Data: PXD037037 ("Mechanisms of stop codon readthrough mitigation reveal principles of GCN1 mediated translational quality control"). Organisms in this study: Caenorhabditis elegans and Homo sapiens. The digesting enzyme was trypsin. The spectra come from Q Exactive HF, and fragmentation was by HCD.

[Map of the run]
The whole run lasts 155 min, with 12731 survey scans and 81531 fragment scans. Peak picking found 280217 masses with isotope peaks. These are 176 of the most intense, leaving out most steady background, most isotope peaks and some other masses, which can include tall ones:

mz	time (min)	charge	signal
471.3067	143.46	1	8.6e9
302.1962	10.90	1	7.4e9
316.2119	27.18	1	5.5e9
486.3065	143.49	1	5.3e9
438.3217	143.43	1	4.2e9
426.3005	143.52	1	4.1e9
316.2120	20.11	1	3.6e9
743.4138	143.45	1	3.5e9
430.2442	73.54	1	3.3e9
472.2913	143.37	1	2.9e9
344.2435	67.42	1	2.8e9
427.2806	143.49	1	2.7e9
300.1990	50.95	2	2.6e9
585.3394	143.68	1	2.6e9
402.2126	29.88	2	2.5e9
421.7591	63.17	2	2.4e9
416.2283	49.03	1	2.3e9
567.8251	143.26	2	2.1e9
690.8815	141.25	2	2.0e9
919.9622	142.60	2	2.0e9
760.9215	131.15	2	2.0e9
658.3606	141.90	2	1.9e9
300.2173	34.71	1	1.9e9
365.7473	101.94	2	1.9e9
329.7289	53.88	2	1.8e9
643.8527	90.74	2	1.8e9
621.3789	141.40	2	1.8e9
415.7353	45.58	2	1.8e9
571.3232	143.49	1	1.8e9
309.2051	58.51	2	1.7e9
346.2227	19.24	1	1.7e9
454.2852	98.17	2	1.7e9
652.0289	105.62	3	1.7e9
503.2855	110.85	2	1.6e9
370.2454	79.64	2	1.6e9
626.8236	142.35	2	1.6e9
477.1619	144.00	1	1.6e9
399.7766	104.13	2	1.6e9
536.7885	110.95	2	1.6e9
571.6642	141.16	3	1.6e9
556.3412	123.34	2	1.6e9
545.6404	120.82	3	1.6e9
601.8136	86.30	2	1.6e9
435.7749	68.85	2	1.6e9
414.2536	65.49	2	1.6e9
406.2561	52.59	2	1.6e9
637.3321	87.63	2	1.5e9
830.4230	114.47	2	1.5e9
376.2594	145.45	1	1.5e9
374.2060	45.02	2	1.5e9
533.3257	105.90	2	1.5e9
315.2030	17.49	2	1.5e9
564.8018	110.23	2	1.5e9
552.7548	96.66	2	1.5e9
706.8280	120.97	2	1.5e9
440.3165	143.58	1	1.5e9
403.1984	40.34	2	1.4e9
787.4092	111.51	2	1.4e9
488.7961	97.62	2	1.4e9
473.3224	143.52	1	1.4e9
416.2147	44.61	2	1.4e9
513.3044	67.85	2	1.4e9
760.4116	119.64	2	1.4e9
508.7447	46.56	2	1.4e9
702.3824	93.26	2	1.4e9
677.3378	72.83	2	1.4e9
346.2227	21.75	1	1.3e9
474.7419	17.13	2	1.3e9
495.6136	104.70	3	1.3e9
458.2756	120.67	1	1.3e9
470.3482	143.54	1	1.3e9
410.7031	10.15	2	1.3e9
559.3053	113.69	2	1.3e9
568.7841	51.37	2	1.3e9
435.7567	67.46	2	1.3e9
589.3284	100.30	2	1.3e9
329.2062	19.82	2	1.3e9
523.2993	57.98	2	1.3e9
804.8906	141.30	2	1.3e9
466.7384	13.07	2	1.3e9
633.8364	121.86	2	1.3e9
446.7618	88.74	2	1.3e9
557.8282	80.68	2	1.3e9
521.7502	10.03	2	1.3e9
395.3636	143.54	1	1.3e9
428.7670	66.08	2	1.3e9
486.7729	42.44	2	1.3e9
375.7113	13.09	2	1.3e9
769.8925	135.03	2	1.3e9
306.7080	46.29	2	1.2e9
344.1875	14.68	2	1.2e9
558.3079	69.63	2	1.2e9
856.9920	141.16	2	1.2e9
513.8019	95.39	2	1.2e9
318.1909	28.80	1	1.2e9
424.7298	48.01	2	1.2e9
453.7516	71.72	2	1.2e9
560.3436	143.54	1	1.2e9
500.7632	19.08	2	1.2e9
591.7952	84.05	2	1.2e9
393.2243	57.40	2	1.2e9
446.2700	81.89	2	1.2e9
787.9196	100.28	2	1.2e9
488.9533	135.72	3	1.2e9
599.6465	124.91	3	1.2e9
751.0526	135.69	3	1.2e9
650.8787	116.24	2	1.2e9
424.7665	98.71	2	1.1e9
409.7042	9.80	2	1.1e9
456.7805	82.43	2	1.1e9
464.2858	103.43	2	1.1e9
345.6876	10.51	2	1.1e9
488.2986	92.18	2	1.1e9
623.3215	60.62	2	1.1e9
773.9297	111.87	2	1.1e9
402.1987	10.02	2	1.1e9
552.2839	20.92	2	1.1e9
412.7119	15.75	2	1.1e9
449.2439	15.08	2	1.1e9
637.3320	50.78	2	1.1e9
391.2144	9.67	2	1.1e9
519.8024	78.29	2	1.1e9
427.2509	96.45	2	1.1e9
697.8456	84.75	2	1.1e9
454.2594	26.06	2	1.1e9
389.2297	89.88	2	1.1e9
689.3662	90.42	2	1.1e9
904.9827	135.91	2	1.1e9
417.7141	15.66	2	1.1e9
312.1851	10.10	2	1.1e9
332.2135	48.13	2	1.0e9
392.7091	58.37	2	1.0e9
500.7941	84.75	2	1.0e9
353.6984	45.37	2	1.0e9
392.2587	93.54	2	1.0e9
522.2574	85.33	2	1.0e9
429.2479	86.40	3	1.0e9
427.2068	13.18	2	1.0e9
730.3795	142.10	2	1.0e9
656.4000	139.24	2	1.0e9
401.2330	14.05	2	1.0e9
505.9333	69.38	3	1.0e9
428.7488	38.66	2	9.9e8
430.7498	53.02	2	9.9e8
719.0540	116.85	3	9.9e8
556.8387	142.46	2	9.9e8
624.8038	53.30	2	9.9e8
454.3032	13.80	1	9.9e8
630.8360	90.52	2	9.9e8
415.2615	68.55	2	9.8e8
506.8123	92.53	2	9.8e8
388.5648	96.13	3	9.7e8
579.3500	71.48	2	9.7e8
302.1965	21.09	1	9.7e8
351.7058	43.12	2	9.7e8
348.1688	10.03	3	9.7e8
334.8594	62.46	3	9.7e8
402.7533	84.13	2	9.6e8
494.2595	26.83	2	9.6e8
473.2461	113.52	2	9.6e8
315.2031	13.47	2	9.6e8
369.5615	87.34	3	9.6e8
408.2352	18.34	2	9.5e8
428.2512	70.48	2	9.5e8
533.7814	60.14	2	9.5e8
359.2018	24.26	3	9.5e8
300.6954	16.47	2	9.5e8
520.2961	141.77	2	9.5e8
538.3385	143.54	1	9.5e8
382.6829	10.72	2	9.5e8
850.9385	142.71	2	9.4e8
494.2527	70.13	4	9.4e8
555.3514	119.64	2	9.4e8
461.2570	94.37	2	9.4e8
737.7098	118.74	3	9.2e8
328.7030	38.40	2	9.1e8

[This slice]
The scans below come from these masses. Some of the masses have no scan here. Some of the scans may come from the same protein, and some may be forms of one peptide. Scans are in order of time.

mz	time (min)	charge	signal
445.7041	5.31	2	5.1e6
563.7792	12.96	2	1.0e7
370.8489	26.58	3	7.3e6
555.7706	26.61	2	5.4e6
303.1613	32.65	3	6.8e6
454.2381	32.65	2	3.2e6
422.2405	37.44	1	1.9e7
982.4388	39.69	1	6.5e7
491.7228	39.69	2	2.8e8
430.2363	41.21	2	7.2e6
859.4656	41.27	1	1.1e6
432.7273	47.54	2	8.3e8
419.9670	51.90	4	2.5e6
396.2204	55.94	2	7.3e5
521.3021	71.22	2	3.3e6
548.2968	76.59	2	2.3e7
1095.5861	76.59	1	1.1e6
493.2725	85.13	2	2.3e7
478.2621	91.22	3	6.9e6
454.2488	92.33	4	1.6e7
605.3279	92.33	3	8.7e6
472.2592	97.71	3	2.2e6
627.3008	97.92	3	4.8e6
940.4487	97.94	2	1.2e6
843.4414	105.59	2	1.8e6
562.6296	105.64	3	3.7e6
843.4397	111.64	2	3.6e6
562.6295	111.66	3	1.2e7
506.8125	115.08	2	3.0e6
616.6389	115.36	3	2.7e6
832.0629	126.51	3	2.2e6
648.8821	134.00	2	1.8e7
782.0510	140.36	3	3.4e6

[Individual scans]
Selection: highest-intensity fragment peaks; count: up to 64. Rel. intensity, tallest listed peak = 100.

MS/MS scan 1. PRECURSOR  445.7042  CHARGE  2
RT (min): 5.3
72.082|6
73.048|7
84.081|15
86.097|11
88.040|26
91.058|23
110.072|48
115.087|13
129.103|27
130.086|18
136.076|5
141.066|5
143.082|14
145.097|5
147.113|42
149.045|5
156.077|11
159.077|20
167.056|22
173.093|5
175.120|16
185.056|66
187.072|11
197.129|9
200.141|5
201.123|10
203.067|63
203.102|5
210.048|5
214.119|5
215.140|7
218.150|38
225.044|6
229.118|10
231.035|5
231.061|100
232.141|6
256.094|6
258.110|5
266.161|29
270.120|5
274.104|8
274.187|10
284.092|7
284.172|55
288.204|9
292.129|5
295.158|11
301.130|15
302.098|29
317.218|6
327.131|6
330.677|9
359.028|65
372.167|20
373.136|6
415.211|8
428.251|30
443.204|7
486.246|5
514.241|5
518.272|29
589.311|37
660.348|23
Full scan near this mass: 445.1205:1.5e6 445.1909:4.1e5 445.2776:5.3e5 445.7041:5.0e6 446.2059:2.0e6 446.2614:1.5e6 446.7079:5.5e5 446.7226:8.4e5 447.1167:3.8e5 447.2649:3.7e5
Best hit: DDAAAYHK [70%] / none of these [30%]
Annotation: Imm-K-NH3 at 84.081; a1 at 88.040; Imm-H at 110.072; AA-CO internal at 115.087; y1-H2O at 129.103; y1-NH3 at 130.086; Imm-Y at 136.076; AA internal at 143.082; y1 at 147.113; DA-CO internal at 159.077; DA internal at 187.072; a2 at 203.067; AAA internal at 214.119; b2 at 231.061; DAA internal at 258.110; y2-H2O at 266.161; a3 at 274.104; b3-H2O at 284.092; y2 at 284.172; y5^2 at 295.158; YH internal at 301.130; b3 at 302.098; y6^2 at 330.677; AYH internal at 372.167; b4 at 373.136; AAYH internal at 443.204; y4 at 518.272; y5 at 589.311; y6 at 660.348

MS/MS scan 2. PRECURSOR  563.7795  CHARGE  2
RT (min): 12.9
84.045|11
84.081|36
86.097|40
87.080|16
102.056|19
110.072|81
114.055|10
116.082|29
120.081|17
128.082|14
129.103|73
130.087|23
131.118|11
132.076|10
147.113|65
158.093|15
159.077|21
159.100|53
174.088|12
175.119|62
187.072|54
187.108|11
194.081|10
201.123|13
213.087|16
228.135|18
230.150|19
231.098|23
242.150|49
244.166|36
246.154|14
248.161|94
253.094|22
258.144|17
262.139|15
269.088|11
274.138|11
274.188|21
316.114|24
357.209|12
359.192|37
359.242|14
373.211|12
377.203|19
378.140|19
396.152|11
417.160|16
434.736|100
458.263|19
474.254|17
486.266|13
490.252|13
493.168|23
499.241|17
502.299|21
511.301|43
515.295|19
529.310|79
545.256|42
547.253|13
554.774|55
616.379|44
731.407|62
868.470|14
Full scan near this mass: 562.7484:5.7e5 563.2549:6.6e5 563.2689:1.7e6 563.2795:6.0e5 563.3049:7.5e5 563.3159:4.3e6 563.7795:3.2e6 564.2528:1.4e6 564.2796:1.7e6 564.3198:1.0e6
Best hit: EEHDAK[+58.0055]IAR [75%] / none of these [25%]
Annotation: Imm-E-H2O at 84.045; Imm-L/I at 86.097; a1 at 102.056; Imm-H at 110.072; y1-NH3 at 158.093; y1 at 175.119; a2 at 231.098; y2 at 246.154; y3 at 359.242; b3-H2O at 378.140; b3 at 396.152; y7^2 at 434.736; y8-H2O^2 at 490.252; b4-H2O at 493.168; p-H2O^2 at 554.774; y5 at 616.379; y6 at 731.407; y7 at 868.470

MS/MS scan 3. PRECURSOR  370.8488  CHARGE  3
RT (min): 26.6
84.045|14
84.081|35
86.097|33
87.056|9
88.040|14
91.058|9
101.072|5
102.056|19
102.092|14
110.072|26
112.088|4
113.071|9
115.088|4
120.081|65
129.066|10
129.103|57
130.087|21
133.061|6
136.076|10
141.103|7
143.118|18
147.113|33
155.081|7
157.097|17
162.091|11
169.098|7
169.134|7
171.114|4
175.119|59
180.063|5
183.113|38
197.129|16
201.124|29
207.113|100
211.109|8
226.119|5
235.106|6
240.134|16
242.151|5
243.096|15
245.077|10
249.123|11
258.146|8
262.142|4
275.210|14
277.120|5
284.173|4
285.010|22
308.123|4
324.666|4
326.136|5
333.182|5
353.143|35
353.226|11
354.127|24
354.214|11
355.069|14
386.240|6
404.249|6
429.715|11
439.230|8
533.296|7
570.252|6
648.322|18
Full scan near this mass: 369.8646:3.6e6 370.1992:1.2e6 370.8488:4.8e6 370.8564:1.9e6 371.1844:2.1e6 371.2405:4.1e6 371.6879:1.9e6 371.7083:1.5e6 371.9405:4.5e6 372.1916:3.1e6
Best hit: SFEVDEEKK [99%]
Annotation: Imm-E-H2O at 84.045; Imm-K-NH3 at 84.081; Imm-D at 88.040; Imm-E at 102.056; Imm-F at 120.081; y1-H2O at 129.103; y1-NH3 at 130.087; y1 at 147.113; a2 at 207.113; b2 at 235.106; y4-H2O^2 at 258.146; y2 at 275.210; y5^2 at 324.666; y3-H2O at 386.240; y3 at 404.249; y7-H2O^2 at 429.715; y4 at 533.296; y5 at 648.322

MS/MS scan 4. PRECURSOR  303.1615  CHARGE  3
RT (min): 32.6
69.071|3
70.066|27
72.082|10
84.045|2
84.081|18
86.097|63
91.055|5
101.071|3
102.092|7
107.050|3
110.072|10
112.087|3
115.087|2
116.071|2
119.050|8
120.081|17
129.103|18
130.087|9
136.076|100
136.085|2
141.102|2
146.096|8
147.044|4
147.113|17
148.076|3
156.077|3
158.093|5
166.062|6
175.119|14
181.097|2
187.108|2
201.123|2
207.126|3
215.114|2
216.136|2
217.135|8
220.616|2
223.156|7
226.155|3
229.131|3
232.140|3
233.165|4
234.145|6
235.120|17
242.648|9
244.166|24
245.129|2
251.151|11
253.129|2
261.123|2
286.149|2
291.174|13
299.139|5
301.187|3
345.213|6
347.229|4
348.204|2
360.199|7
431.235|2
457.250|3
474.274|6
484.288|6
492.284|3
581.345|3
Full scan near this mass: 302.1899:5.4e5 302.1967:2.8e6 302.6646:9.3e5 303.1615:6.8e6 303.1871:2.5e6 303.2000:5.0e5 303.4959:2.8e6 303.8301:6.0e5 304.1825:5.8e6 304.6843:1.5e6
Best hit: YYPHISK [99%]
Annotation: Imm-P at 70.066; Imm-K-NH3 at 84.081; Imm-L/I at 86.097; Imm-H at 110.072; y1-H2O at 129.103; y1-NH3 at 130.087; Imm-Y at 136.076; y1 at 147.113; IS internal at 201.123; PH-CO internal at 207.126; y2-H2O at 216.136; HI-CO internal at 223.156; y2 at 234.145; PH internal at 235.120; y4^2 at 242.648; HI internal at 251.151; YP internal at 261.123; y5^2 at 291.174; a2 at 299.139; y3 at 347.229; PHI internal at 348.204; y4 at 484.288; y5 at 581.345

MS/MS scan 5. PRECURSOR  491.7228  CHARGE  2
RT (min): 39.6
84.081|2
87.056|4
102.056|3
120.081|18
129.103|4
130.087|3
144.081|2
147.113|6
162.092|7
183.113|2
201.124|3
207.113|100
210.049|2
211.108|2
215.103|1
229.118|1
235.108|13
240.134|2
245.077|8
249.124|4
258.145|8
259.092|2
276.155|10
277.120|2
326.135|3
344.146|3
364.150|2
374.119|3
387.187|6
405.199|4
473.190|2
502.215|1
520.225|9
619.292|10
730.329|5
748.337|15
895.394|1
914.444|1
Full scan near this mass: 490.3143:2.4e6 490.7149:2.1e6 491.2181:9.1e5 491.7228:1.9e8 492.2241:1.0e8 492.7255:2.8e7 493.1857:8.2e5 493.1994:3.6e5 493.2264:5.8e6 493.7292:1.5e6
Compared with scan 3, the neutral mass is about 128.09 Da lighter. Recurring here: that scan's b2 and y1. Shifted by that mass: that scan's y3 to 276.155 (y2 here), y4 to 405.199 (y3 here), y5 to 520.225 (y4 here).
Best hit: SFEVDEEK [99%]
Annotation: Imm-K-NH3 at 84.081; Imm-E at 102.056; Imm-F at 120.081; y1-H2O at 129.103; y1-NH3 at 130.087; y1 at 147.113; EV-CO internal at 201.124; a2 at 207.113; EV-H2O internal at 211.108; VD internal at 215.103; EV internal at 229.118; b2 at 235.108; DE internal at 245.077; FE-CO internal at 249.124; y2-H2O at 258.145; EE internal at 259.092; y2 at 276.155; FE internal at 277.120; EVD-H2O internal at 326.135; EVD internal at 344.146; b3 at 364.150; DEE internal at 374.119; y3-H2O at 387.187; y3 at 405.199; EVDE internal at 473.190; y4-H2O at 502.215; y4 at 520.225; y5 at 619.292; y6-H2O at 730.329; y6 at 748.337

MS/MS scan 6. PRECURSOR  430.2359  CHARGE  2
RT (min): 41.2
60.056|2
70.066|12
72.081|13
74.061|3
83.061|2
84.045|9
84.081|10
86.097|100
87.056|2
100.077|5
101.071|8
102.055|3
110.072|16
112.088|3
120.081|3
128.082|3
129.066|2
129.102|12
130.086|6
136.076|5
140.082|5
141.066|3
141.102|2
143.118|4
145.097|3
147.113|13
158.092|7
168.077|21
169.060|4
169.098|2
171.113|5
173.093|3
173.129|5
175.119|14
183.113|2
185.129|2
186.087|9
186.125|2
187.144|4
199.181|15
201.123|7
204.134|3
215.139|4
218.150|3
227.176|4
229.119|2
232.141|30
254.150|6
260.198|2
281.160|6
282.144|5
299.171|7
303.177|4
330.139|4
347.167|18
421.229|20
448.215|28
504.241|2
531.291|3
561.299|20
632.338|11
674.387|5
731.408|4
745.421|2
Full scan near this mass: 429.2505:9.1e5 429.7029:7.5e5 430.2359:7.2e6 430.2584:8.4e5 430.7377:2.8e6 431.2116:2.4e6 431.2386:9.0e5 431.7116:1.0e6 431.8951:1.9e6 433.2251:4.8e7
Best hit: QGILTN[+0.9840]GR [99%]
Annotation: Imm-T at 74.061; Imm-Q-NH3 at 84.045; Imm-L/I at 86.097; a1 at 101.071; Imm-R-NH3 at 112.088; GI-CO internal at 143.118; a2 at 158.092; b2-H2O at 168.077; b2-NH3 at 169.060; GI internal at 171.113; y1 at 175.119; b2 at 186.087; LT-CO internal at 187.144; IL-CO internal at 199.181; LT internal at 215.139; IL internal at 227.176; y2 at 232.141; b3-H2O at 281.160; b3-NH3 at 282.144; b3 at 299.171; y3-NH3 at 330.139; y3 at 347.167; p-H2O^2 at 421.229; y4 at 448.215; y5 at 561.299; y6 at 674.387; y7 at 731.408

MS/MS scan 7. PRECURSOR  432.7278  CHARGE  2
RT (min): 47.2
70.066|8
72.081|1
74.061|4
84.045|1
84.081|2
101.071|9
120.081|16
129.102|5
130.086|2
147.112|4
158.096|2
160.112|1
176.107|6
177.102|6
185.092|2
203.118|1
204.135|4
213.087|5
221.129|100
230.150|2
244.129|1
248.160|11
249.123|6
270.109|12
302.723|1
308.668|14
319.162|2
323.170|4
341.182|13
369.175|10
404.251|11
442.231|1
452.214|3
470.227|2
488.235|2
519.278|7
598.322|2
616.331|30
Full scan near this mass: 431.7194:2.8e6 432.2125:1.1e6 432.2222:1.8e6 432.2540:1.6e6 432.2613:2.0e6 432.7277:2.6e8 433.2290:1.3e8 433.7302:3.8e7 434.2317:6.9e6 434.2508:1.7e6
Best hit: TFPDGVTK [99%]
Annotation: Imm-P at 70.066; Imm-V at 72.081; a1 at 74.061; Imm-K-NH3 at 84.081; Imm-F at 120.081; y1-H2O at 129.102; y1-NH3 at 130.086; y1 at 147.112; PD-CO internal at 185.092; PD internal at 213.087; a2 at 221.129; y2-H2O at 230.150; y2 at 248.160; b2 at 249.123; PDG internal at 270.109; y6^2 at 308.668; PDGV internal at 369.175; y4 at 404.251; PDGVT internal at 470.227; y5 at 519.278; y6-H2O at 598.322; y6 at 616.331

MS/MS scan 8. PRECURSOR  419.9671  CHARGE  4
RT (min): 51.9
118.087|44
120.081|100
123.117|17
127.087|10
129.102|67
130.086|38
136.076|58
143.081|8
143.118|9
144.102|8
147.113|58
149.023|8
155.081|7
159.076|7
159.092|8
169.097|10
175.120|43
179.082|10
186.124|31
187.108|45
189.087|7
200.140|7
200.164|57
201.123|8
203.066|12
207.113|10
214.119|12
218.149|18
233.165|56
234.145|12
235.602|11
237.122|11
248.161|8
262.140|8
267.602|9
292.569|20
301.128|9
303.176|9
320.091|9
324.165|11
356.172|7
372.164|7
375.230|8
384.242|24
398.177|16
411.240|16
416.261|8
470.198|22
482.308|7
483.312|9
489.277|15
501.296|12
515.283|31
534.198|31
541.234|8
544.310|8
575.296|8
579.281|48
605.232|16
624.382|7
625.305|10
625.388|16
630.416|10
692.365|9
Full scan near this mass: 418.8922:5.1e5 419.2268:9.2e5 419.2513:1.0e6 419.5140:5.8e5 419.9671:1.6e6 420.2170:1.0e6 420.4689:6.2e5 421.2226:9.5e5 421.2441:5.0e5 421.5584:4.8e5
Best hit: M[+15.9949]RDDAAAYHK[+58.0055]LLAK [70%] / none of these [30%]
Annotation: y1-H2O at 129.102; y1-NH3 at 130.086; Imm-Y at 136.076; y1 at 147.113; y2-H2O at 200.140; y2-NH3 at 201.123; AAA internal at 214.119; y2 at 218.149; b4^2 at 267.602; AYH internal at 372.164; y6^2 at 384.242; b4-CH4SO at 470.198; y8^2 at 501.296; b4 at 534.198; b5-CH4SO at 541.234; b5 at 605.232; y5 at 630.416

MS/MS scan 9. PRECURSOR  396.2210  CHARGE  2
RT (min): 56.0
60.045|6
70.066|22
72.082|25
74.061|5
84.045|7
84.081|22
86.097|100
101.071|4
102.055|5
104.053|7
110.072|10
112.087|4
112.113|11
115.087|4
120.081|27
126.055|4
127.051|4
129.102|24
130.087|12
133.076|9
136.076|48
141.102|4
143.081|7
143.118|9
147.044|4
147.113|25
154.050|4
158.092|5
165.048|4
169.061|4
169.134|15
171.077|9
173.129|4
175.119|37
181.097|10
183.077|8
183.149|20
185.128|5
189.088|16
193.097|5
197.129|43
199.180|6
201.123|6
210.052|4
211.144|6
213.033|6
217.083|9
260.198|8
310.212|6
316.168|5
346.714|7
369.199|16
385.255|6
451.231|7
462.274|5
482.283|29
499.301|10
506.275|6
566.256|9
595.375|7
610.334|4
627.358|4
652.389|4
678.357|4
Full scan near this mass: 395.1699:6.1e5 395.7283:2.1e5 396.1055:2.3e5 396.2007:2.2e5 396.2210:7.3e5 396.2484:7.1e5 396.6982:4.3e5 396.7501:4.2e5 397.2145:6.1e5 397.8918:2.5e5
Best hit: SELAMIK [35%] / SEIAMIK [20%] / none of these [45%]
These differ only by I and L, which have the same mass.
Annotation for the first candidate: a1 at 60.045; Imm-E-H2O at 84.045; Imm-K-NH3 at 84.081; Imm-L/I at 86.097; Imm-E at 102.055; Imm-M at 104.053; y1-H2O at 129.102; y1-NH3 at 130.087; y1 at 147.113; a2 at 189.088; b2 at 217.083; y2 at 260.198; LAM internal at 316.168; y4 at 462.274

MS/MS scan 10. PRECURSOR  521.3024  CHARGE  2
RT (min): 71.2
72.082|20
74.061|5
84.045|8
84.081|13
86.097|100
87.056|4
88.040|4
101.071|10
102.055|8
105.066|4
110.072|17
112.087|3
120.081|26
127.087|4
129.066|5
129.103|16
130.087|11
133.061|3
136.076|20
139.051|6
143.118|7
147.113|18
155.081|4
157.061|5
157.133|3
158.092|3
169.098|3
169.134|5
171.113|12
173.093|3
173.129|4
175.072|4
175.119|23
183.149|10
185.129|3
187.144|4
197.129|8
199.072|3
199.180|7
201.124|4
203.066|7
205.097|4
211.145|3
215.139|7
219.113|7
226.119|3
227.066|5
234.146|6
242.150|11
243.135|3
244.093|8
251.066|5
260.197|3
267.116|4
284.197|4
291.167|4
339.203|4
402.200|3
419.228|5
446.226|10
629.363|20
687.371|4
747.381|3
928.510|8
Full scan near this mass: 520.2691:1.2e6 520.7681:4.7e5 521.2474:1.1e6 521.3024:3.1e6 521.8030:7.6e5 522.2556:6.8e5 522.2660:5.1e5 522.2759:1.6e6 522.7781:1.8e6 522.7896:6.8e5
Best hit: IGLEPIQGSK [99%]
Annotation: Imm-E-H2O at 84.045; Imm-K-NH3 at 84.081; Imm-L/I at 86.097; Imm-Q at 101.071; Imm-E at 102.055; y1-H2O at 129.103; y1-NH3 at 130.087; a2 at 143.118; y1 at 147.113; b2 at 171.113; y2 at 234.146; b3 at 284.197; y3 at 291.167; PIQ internal at 339.203; y4-NH3 at 402.200; y4 at 419.228; y6 at 629.363; y9 at 928.510

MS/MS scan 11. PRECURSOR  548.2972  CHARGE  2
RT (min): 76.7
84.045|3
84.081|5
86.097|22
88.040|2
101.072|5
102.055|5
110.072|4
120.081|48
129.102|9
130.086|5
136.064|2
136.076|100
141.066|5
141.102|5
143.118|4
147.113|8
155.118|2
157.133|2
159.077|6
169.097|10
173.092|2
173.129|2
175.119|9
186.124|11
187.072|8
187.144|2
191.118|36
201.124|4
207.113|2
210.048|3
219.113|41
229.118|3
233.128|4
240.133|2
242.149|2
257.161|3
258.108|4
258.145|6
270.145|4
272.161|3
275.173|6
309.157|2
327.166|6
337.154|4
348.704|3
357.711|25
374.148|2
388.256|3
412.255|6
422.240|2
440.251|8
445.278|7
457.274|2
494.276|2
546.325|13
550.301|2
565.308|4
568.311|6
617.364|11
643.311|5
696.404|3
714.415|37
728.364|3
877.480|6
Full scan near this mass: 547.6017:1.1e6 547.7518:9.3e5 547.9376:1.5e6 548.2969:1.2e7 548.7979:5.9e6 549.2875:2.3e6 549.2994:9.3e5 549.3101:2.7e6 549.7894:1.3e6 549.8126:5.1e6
Best hit: FAYPATGLQK [99%]
Annotation: Imm-Q-NH3 at 84.045; Imm-K-NH3 at 84.081; Imm-L/I at 86.097; Imm-Q at 101.072; Imm-F at 120.081; y1-H2O at 129.102; y1-NH3 at 130.086; Imm-Y at 136.076; TG-H2O internal at 141.066; PA-CO internal at 141.102; y1 at 147.113; TG internal at 159.077; PA internal at 169.097; AT internal at 173.092; a2 at 191.118; b2 at 219.113; LQ internal at 242.149; y2-H2O at 257.161; y2-NH3 at 258.145; PAT internal at 270.145; TGL internal at 272.161; y2 at 275.173; PATG internal at 327.166; y7-H2O^2 at 348.704; y7^2 at 357.711; y3 at 388.256; PATGL internal at 440.251; y4 at 445.278; y5 at 546.325; PATGLQ internal at 568.311; y6 at 617.364; y7-H2O at 696.404; y7 at 714.415; y8 at 877.480

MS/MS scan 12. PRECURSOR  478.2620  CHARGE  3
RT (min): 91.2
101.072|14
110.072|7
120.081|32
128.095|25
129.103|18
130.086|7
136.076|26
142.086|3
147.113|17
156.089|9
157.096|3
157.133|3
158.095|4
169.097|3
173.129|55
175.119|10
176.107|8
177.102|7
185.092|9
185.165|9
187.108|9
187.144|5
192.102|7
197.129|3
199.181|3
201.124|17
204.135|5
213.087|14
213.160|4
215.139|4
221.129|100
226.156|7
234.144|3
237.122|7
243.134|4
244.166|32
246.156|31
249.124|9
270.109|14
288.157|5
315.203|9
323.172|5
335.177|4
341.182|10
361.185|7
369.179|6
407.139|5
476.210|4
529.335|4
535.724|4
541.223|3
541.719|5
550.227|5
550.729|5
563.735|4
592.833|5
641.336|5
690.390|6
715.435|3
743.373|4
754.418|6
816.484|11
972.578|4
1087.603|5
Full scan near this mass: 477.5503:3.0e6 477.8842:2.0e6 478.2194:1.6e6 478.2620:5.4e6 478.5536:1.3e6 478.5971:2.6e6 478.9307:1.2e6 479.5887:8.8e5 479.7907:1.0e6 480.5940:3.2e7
Compared with scan 7, the neutral mass is about 568.32 Da heavier. Shared peaks include scan 7's b2 and y1. Moved by the same mass, divided by the ion's charge: scan 7's y2 to 816.484 (y7 here), y4 to 972.578 (y9 here), y5 to 1087.603 (y10 here), y6^2 to 592.833 (y11^2 here).
Best hit: TFPDGVTK[+58.0055]TIAPK [75%] / none of these [25%]
Annotation: Imm-F at 120.081; y1-H2O at 129.103; y1-NH3 at 130.086; y1 at 147.113; a2 at 221.129; y2-H2O at 226.156; y2 at 244.166; b2 at 249.124; PDG internal at 270.109; y3 at 315.203; PDGV internal at 369.179; y5 at 529.335; y11^2 at 592.833; y6 at 715.435; y7 at 816.484; y9 at 972.578; y10 at 1087.603

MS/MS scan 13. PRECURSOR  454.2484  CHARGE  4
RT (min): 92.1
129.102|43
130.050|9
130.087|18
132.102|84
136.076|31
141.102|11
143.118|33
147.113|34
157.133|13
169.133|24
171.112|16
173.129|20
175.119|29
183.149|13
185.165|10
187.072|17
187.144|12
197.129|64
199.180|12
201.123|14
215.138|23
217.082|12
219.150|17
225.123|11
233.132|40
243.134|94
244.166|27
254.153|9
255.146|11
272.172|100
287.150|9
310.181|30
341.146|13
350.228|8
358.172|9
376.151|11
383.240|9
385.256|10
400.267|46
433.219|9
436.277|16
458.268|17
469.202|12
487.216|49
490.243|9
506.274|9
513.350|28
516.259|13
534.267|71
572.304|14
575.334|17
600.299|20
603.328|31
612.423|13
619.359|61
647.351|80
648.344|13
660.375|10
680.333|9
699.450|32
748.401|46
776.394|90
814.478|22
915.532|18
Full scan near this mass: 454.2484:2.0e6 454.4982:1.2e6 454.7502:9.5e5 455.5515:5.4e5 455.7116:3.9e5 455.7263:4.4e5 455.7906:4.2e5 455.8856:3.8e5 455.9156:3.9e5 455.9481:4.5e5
Best hit: KGDGEIEGLTDSVLPRK [99%]
Annotation: y1-H2O at 129.102; y1-NH3 at 130.087; y1 at 147.113; b4-NH3 at 341.146; y6^2 at 350.228; b4 at 358.172; y3-NH3 at 383.240; y3 at 400.267; y8^2 at 458.268; b5-H2O at 469.202; b5 at 487.216; y4 at 513.350; a6 at 572.304; b6 at 600.299; y5 at 612.423; y6 at 699.450; y7 at 814.478; y8 at 915.532

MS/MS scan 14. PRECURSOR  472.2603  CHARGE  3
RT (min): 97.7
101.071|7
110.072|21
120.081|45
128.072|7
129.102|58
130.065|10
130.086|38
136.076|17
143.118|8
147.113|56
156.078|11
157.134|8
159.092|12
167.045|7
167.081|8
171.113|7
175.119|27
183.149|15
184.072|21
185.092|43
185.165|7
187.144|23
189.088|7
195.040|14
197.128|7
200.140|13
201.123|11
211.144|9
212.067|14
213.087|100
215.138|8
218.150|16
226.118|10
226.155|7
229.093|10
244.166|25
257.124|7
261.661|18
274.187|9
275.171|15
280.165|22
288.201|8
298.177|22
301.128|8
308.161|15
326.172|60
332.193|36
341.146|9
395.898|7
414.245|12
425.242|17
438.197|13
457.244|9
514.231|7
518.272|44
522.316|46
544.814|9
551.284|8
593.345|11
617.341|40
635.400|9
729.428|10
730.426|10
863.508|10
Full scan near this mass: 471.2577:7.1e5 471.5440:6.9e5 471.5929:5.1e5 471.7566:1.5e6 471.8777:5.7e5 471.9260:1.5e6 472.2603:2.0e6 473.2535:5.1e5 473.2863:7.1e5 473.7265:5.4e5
Best hit: NNPPQDLLPHLR via the M+1 peak [99%]
Annotation: Imm-Q at 101.071; Imm-H at 110.072; y1 at 175.119; b2-NH3 at 212.067; b2 at 229.093; y4^2 at 261.661; y2 at 288.201; y10^3 at 395.898; y4 at 522.316; y9^2 at 544.814; y10^2 at 593.345; y5 at 635.400; y7 at 863.508

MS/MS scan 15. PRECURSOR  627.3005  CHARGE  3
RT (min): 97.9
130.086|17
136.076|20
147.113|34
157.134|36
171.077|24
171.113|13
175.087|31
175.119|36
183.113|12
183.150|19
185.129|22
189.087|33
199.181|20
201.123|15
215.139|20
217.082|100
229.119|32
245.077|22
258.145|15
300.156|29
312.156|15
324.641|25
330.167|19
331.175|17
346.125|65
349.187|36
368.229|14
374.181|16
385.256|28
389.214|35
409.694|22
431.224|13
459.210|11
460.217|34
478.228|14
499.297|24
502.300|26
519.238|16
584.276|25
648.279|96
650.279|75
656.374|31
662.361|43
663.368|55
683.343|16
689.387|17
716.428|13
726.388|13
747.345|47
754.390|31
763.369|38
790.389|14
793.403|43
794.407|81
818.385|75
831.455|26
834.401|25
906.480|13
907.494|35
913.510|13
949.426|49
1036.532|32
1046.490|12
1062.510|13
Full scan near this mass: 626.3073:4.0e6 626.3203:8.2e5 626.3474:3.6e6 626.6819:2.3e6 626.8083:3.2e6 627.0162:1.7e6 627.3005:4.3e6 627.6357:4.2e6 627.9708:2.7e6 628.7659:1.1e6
Best hit: RM[+15.9949]SQEVAIDALGDEW[+15.9949]K [90%]
Annotation: y1-NH3 at 130.086; y1 at 147.113; EVA internal at 300.156; b5^2 at 324.641; y2-H2O at 331.175; y2 at 349.187; b6^2 at 374.181; b7^2 at 409.694; y3-H2O at 460.217; y3 at 478.228; b4 at 519.238; b5-CH4SO at 584.276; b5 at 648.279; y5 at 650.279; b6-CH4SO at 683.343; b6 at 747.345; b7-CH4SO at 754.390; y6 at 763.369; a7 at 790.389; b7 at 818.385; y7 at 834.401; y8 at 949.426; b9 at 1046.490; y9 at 1062.510

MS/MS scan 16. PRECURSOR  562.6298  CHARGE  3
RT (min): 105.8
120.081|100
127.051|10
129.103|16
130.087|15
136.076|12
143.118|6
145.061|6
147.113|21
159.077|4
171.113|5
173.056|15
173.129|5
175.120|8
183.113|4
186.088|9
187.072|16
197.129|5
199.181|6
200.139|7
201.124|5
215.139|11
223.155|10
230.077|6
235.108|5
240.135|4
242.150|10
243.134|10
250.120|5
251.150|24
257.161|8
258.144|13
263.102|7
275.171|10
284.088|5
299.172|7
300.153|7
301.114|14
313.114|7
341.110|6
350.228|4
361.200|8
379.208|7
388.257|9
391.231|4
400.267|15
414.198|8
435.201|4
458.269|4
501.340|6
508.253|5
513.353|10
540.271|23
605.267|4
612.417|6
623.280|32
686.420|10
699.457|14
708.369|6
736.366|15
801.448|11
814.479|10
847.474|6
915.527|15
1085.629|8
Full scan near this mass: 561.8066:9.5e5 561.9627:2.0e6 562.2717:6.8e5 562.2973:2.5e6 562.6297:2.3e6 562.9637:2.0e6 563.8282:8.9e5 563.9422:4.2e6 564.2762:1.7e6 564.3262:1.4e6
Relative to scan 13, the neutral mass is about 128.10 Da lighter. Shared peaks include that scan's y3, y4, y5, y6, y6^2, y7, y8 and y8^2. Shifted by that mass: scan 13's b4 to 230.077 (b3 here).
Best hit: GDGEIEGLTDSVLPRK [99%]
Annotation: y1-H2O at 129.103; y1-NH3 at 130.087; a2 at 145.061; y1 at 147.113; b2 at 173.056; b3 at 230.077; GEI internal at 300.153; b4-H2O at 341.110; y6^2 at 350.228; y3 at 400.267; y8^2 at 458.269; y4 at 513.353; y5 at 612.417; y6 at 699.457; y7 at 814.479; y8 at 915.527; y10 at 1085.629

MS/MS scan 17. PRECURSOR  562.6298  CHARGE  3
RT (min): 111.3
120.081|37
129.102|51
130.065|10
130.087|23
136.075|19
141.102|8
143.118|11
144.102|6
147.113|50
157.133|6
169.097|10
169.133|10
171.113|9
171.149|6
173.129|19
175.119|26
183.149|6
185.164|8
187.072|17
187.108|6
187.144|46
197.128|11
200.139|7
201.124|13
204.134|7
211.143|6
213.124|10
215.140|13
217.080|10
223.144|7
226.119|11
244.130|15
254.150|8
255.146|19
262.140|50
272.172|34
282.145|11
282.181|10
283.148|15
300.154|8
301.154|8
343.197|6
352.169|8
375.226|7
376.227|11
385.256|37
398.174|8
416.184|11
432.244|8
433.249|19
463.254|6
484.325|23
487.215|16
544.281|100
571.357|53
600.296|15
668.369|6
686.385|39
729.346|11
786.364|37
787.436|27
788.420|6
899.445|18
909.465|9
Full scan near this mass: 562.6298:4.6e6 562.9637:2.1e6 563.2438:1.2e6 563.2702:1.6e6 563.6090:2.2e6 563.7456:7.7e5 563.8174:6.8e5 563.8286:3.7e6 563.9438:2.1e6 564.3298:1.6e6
Compared with scan 13, the neutral mass is about 128.10 Da lighter. Recurring here: scan 13's b5 and b6. Shifted by that mass: that scan's y3 to 272.172 (y2 here), y4 to 385.256 (y3 here), y5 to 484.325 (y4 here), y6 to 571.357 (y5 here), y7 to 686.385 (y6 here).
Best hit: KGDGEIEGLTDSVLPR [99%]
Annotation: b2-NH3 at 169.097; y1 at 175.119; y2-NH3 at 255.146; y2 at 272.172; GEI-H2O internal at 282.145; GEI internal at 300.154; b3 at 301.154; y3 at 385.256; y4 at 484.325; b5 at 487.215; y5 at 571.357; b6 at 600.296; y6-H2O at 668.369; y6 at 686.385; b7 at 729.346; b8 at 786.364; y7 at 787.436; b9 at 899.445

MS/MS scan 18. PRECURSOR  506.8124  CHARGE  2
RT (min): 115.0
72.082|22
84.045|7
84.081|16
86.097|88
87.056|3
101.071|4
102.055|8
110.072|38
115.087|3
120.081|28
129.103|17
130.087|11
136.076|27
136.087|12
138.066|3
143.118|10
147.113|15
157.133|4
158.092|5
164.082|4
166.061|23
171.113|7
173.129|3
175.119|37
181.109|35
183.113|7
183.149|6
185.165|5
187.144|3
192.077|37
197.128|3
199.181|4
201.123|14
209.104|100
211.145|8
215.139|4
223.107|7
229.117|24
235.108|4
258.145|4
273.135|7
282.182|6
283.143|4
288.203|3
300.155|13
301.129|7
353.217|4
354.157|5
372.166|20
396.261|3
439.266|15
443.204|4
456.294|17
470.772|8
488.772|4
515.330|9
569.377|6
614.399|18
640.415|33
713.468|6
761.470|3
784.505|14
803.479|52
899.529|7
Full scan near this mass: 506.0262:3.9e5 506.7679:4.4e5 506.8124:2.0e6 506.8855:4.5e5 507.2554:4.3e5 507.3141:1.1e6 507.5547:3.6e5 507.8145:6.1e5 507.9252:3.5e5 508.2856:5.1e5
Best hit: LDAVVNLIR [99%]
Annotation: Imm-V at 72.082; Imm-L/I at 86.097; Imm-N at 87.056; y1-NH3 at 158.092; y1 at 175.119; a2 at 201.123; b2 at 229.117; y2 at 288.203; b3 at 300.155; y4 at 515.330; y5 at 614.399; y6 at 713.468; y7 at 784.505; y8 at 899.529

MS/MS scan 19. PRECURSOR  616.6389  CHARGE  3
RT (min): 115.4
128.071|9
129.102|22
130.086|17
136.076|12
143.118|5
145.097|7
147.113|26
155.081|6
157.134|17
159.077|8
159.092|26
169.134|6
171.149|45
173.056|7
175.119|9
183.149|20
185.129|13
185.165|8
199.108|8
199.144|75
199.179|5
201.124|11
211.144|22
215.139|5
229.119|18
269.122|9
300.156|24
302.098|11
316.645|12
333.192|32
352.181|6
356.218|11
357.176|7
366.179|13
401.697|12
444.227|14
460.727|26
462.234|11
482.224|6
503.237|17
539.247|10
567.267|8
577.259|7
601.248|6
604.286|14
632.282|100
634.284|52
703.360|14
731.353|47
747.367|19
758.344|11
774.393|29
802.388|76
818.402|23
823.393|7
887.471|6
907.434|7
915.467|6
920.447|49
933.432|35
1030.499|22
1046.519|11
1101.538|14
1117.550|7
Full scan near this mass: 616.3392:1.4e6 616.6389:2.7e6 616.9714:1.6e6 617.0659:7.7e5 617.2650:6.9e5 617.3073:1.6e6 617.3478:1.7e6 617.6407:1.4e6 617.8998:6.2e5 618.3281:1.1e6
Best hit: RMSQEVAIDALGDEWK [99%]
Annotation: y1-H2O at 129.102; y1-NH3 at 130.086; y1 at 147.113; AI-CO internal at 157.134; Imm-W at 159.092; GD internal at 173.056; AI internal at 185.129; EV-CO internal at 201.124; EV internal at 229.119; EVA internal at 300.156; GDE internal at 302.098; b5^2 at 316.645; y2 at 333.192; QEV internal at 357.176; b6^2 at 366.179; b7^2 at 401.697; y3-H2O at 444.227; y3 at 462.234; b4 at 503.237; y4 at 577.259; a5 at 604.286; b5 at 632.282; y5 at 634.284; a6 at 703.360; b6 at 731.353; y6 at 747.367; a7 at 774.393; b7 at 802.388; y7 at 818.402; a8 at 887.471; b8 at 915.467; y8 at 933.432; b9 at 1030.499; y9 at 1046.519; b10 at 1101.538; y10 at 1117.550

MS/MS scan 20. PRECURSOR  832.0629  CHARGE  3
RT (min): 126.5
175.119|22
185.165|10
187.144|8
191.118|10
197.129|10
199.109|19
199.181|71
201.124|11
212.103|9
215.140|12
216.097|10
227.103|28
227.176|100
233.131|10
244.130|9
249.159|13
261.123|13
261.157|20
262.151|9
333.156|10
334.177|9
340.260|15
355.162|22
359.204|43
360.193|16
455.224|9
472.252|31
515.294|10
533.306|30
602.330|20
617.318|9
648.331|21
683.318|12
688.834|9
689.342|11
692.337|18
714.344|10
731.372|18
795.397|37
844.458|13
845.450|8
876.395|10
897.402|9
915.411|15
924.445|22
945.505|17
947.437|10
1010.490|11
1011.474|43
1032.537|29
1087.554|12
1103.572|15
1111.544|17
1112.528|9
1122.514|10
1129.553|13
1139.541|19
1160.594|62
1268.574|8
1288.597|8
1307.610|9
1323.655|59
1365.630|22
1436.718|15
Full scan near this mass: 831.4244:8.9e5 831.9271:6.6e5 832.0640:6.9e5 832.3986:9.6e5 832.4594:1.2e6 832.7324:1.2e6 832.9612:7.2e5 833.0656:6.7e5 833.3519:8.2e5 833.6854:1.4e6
Best hit: AFNMIHNSITPEQSEFDSALSR [99%]
Annotation: y1 at 175.119; a2 at 191.118; y2 at 262.151; b3 at 333.156; PEQ internal at 355.162; y5-H2O at 515.294; y5 at 533.306; y6 at 648.331; y12^2 at 683.318; b6 at 714.344; y7 at 795.397; b8-H2O at 897.402; b8 at 915.411; y8 at 924.445; b9-H2O at 1010.490; y9 at 1011.474; b10-H2O at 1111.544; b10-NH3 at 1112.528; y10-NH3 at 1122.514; b10 at 1129.553; y10 at 1139.541; y11 at 1268.574; y12 at 1365.630

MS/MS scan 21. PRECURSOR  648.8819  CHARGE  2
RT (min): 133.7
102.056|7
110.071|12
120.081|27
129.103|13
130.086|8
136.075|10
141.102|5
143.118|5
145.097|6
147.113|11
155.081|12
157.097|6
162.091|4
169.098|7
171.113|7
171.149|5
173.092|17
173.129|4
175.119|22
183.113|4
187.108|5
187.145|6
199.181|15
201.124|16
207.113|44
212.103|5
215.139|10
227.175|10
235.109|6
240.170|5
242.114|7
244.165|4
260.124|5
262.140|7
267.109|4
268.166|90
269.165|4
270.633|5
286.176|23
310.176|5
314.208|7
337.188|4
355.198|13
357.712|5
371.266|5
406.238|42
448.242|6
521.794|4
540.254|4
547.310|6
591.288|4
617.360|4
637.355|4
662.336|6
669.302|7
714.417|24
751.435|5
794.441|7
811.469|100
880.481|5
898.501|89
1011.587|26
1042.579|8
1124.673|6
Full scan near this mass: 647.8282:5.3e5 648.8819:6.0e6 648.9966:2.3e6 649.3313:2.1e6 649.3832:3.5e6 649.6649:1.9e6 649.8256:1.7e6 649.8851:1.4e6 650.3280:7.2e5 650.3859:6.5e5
Best hit: ATLLSPPSLLER [99%]
Annotation: Imm-E at 102.056; a2 at 145.097; b2-H2O at 155.081; b2 at 173.092; LS-CO internal at 173.129; y1 at 175.119; LS-H2O internal at 183.113; TL-CO internal at 187.145; LL-CO internal at 199.181; LS internal at 201.124; TL internal at 215.139; LL internal at 227.175; b3-H2O at 268.166; b3 at 286.176; LLS internal at 314.208; y6^2 at 357.712; y7^2 at 406.238; y5 at 617.360; PPSLLE internal at 637.355; y6 at 714.417; y7-NH3 at 794.441; y7 at 811.469; y8-H2O at 880.481; y8 at 898.501; y9 at 1011.587; y10 at 1124.673
Looks chimeric with: SFPASFHEPGLLDVSVDK/3 at m/z 649.00, with y1 at 147.113; b2 at 235.109; y2 at 262.140; y4 at 448.242; y5 at 547.310; y6 at 662.336; y10 at 1042.579

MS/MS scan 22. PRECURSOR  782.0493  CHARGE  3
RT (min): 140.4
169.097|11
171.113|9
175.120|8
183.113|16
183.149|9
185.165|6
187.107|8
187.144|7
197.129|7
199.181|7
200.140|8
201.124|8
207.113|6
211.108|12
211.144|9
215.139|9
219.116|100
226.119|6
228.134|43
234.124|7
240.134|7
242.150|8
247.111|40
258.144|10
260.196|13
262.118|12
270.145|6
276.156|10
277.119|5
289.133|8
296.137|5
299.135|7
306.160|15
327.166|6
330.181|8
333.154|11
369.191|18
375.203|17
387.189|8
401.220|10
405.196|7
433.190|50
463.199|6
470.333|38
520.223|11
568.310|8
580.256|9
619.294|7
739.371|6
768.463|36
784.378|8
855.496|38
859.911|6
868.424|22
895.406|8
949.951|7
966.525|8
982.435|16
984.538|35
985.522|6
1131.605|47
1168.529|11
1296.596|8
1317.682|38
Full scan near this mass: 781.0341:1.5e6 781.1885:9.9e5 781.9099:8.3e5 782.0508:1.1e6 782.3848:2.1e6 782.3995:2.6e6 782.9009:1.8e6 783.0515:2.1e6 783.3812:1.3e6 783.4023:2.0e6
Relative to scan 5, the neutral mass is about 1361.70 Da heavier. The peaks in common include that scan's y2, y3, y4 and y5.
Best hit: LNFAYPATGLQK[+58.0055]SFEVDEEK [75%] / none of these [25%]
Annotation: a2 at 200.140; b2-NH3 at 211.108; b2 at 228.134; y2-H2O at 258.144; PAT internal at 270.145; y2 at 276.156; PATG internal at 327.166; NFA internal at 333.154; b3 at 375.203; y3-H2O at 387.189; y3 at 405.196; y4 at 520.223; PATGLQ internal at 568.310; y5 at 619.294; y13^2 at 784.378; y15-NH3^2 at 859.911; y15^2 at 868.424; y7 at 895.406; y16^2 at 949.951; y8 at 982.435; y9 at 1168.529; y10 at 1296.596

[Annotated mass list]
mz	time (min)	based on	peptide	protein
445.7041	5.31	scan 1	DDAAAYHK (uncertain)	rps-6, if the peptide is right
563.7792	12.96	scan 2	EEHDAK[+58.0055]IAR (uncertain)	rps-6, if the peptide is right
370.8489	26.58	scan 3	SFEVDEEKK	rps-6
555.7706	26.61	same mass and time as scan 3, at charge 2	SFEVDEEKK	rps-6
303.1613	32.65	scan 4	YYPHISK	Lipoprotein (Q9U2G6)
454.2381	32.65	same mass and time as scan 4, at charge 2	YYPHISK	Lipoprotein (Q9U2G6)
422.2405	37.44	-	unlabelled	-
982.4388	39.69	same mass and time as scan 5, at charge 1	SFEVDEEK	rps-6
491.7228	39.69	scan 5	SFEVDEEK	rps-6
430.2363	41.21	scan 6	QGILTN[+0.9840]GR	rps-6
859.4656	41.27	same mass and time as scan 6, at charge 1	QGILTN[+0.9840]GR	rps-6
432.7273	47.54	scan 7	TFPDGVTK	rps-6
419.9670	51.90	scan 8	M[+15.9949]RDDAAAYHK[+58.0055]LLAK (uncertain)	rps-6, if the peptide is right
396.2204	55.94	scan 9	SELAMIK (only a guess)	vwa-8, if the peptide is right
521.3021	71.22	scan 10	IGLEPIQGSK	mct-6
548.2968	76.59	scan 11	FAYPATGLQK	rps-6
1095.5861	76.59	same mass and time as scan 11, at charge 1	FAYPATGLQK	rps-6
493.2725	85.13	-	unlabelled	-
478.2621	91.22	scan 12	TFPDGVTK[+58.0055]TIAPK (uncertain)	rps-6, if the peptide is right
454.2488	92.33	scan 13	KGDGEIEGLTDSVLPRK	rps-6
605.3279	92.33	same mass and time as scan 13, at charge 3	KGDGEIEGLTDSVLPRK	rps-6
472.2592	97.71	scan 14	NNPPQDLLPHLR via the M+1 peak	vwa-8
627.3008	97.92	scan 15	RM[+15.9949]SQEVAIDALGDEW[+15.9949]K	rps-6
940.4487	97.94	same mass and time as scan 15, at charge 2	RM[+15.9949]SQEVAIDALGDEW[+15.9949]K	rps-6
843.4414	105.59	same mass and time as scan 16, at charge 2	GDGEIEGLTDSVLPRK	rps-6
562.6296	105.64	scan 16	GDGEIEGLTDSVLPRK	rps-6
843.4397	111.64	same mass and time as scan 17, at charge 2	KGDGEIEGLTDSVLPR	rps-6
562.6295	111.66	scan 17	KGDGEIEGLTDSVLPR	rps-6
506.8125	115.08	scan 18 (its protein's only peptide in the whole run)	LDAVVNLIR	kdin-1 (rests on one peptide)
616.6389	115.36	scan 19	RMSQEVAIDALGDEWK	rps-6
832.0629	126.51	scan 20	AFNMIHNSITPEQSEFDSALSR	agl-1
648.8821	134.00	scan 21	ATLLSPPSLLER	mct-6
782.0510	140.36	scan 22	LNFAYPATGLQK[+58.0055]SFEVDEEK (uncertain)	rps-6, if the peptide is right

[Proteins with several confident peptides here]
- Scans 3, 5, 6, 7, 11, 13, 15, 16, 17 and 19: 9 peptides of Small ribosomal subunit protein eS6 (rps-6, Q9NEN6). These scans cover residues 5-23, 31-46, 65-72, 116-132 and 163-170 of its 246 residues. Scans 1, 2, 8, 12 and 22 may belong here too.
- Scans 10 and 21: 2 peptides of Major facilitator superfamily (MFS) profile domain-containing protein (mct-6, O17328). These scans cover residues 236-247 and 420-429 of its 594 residues.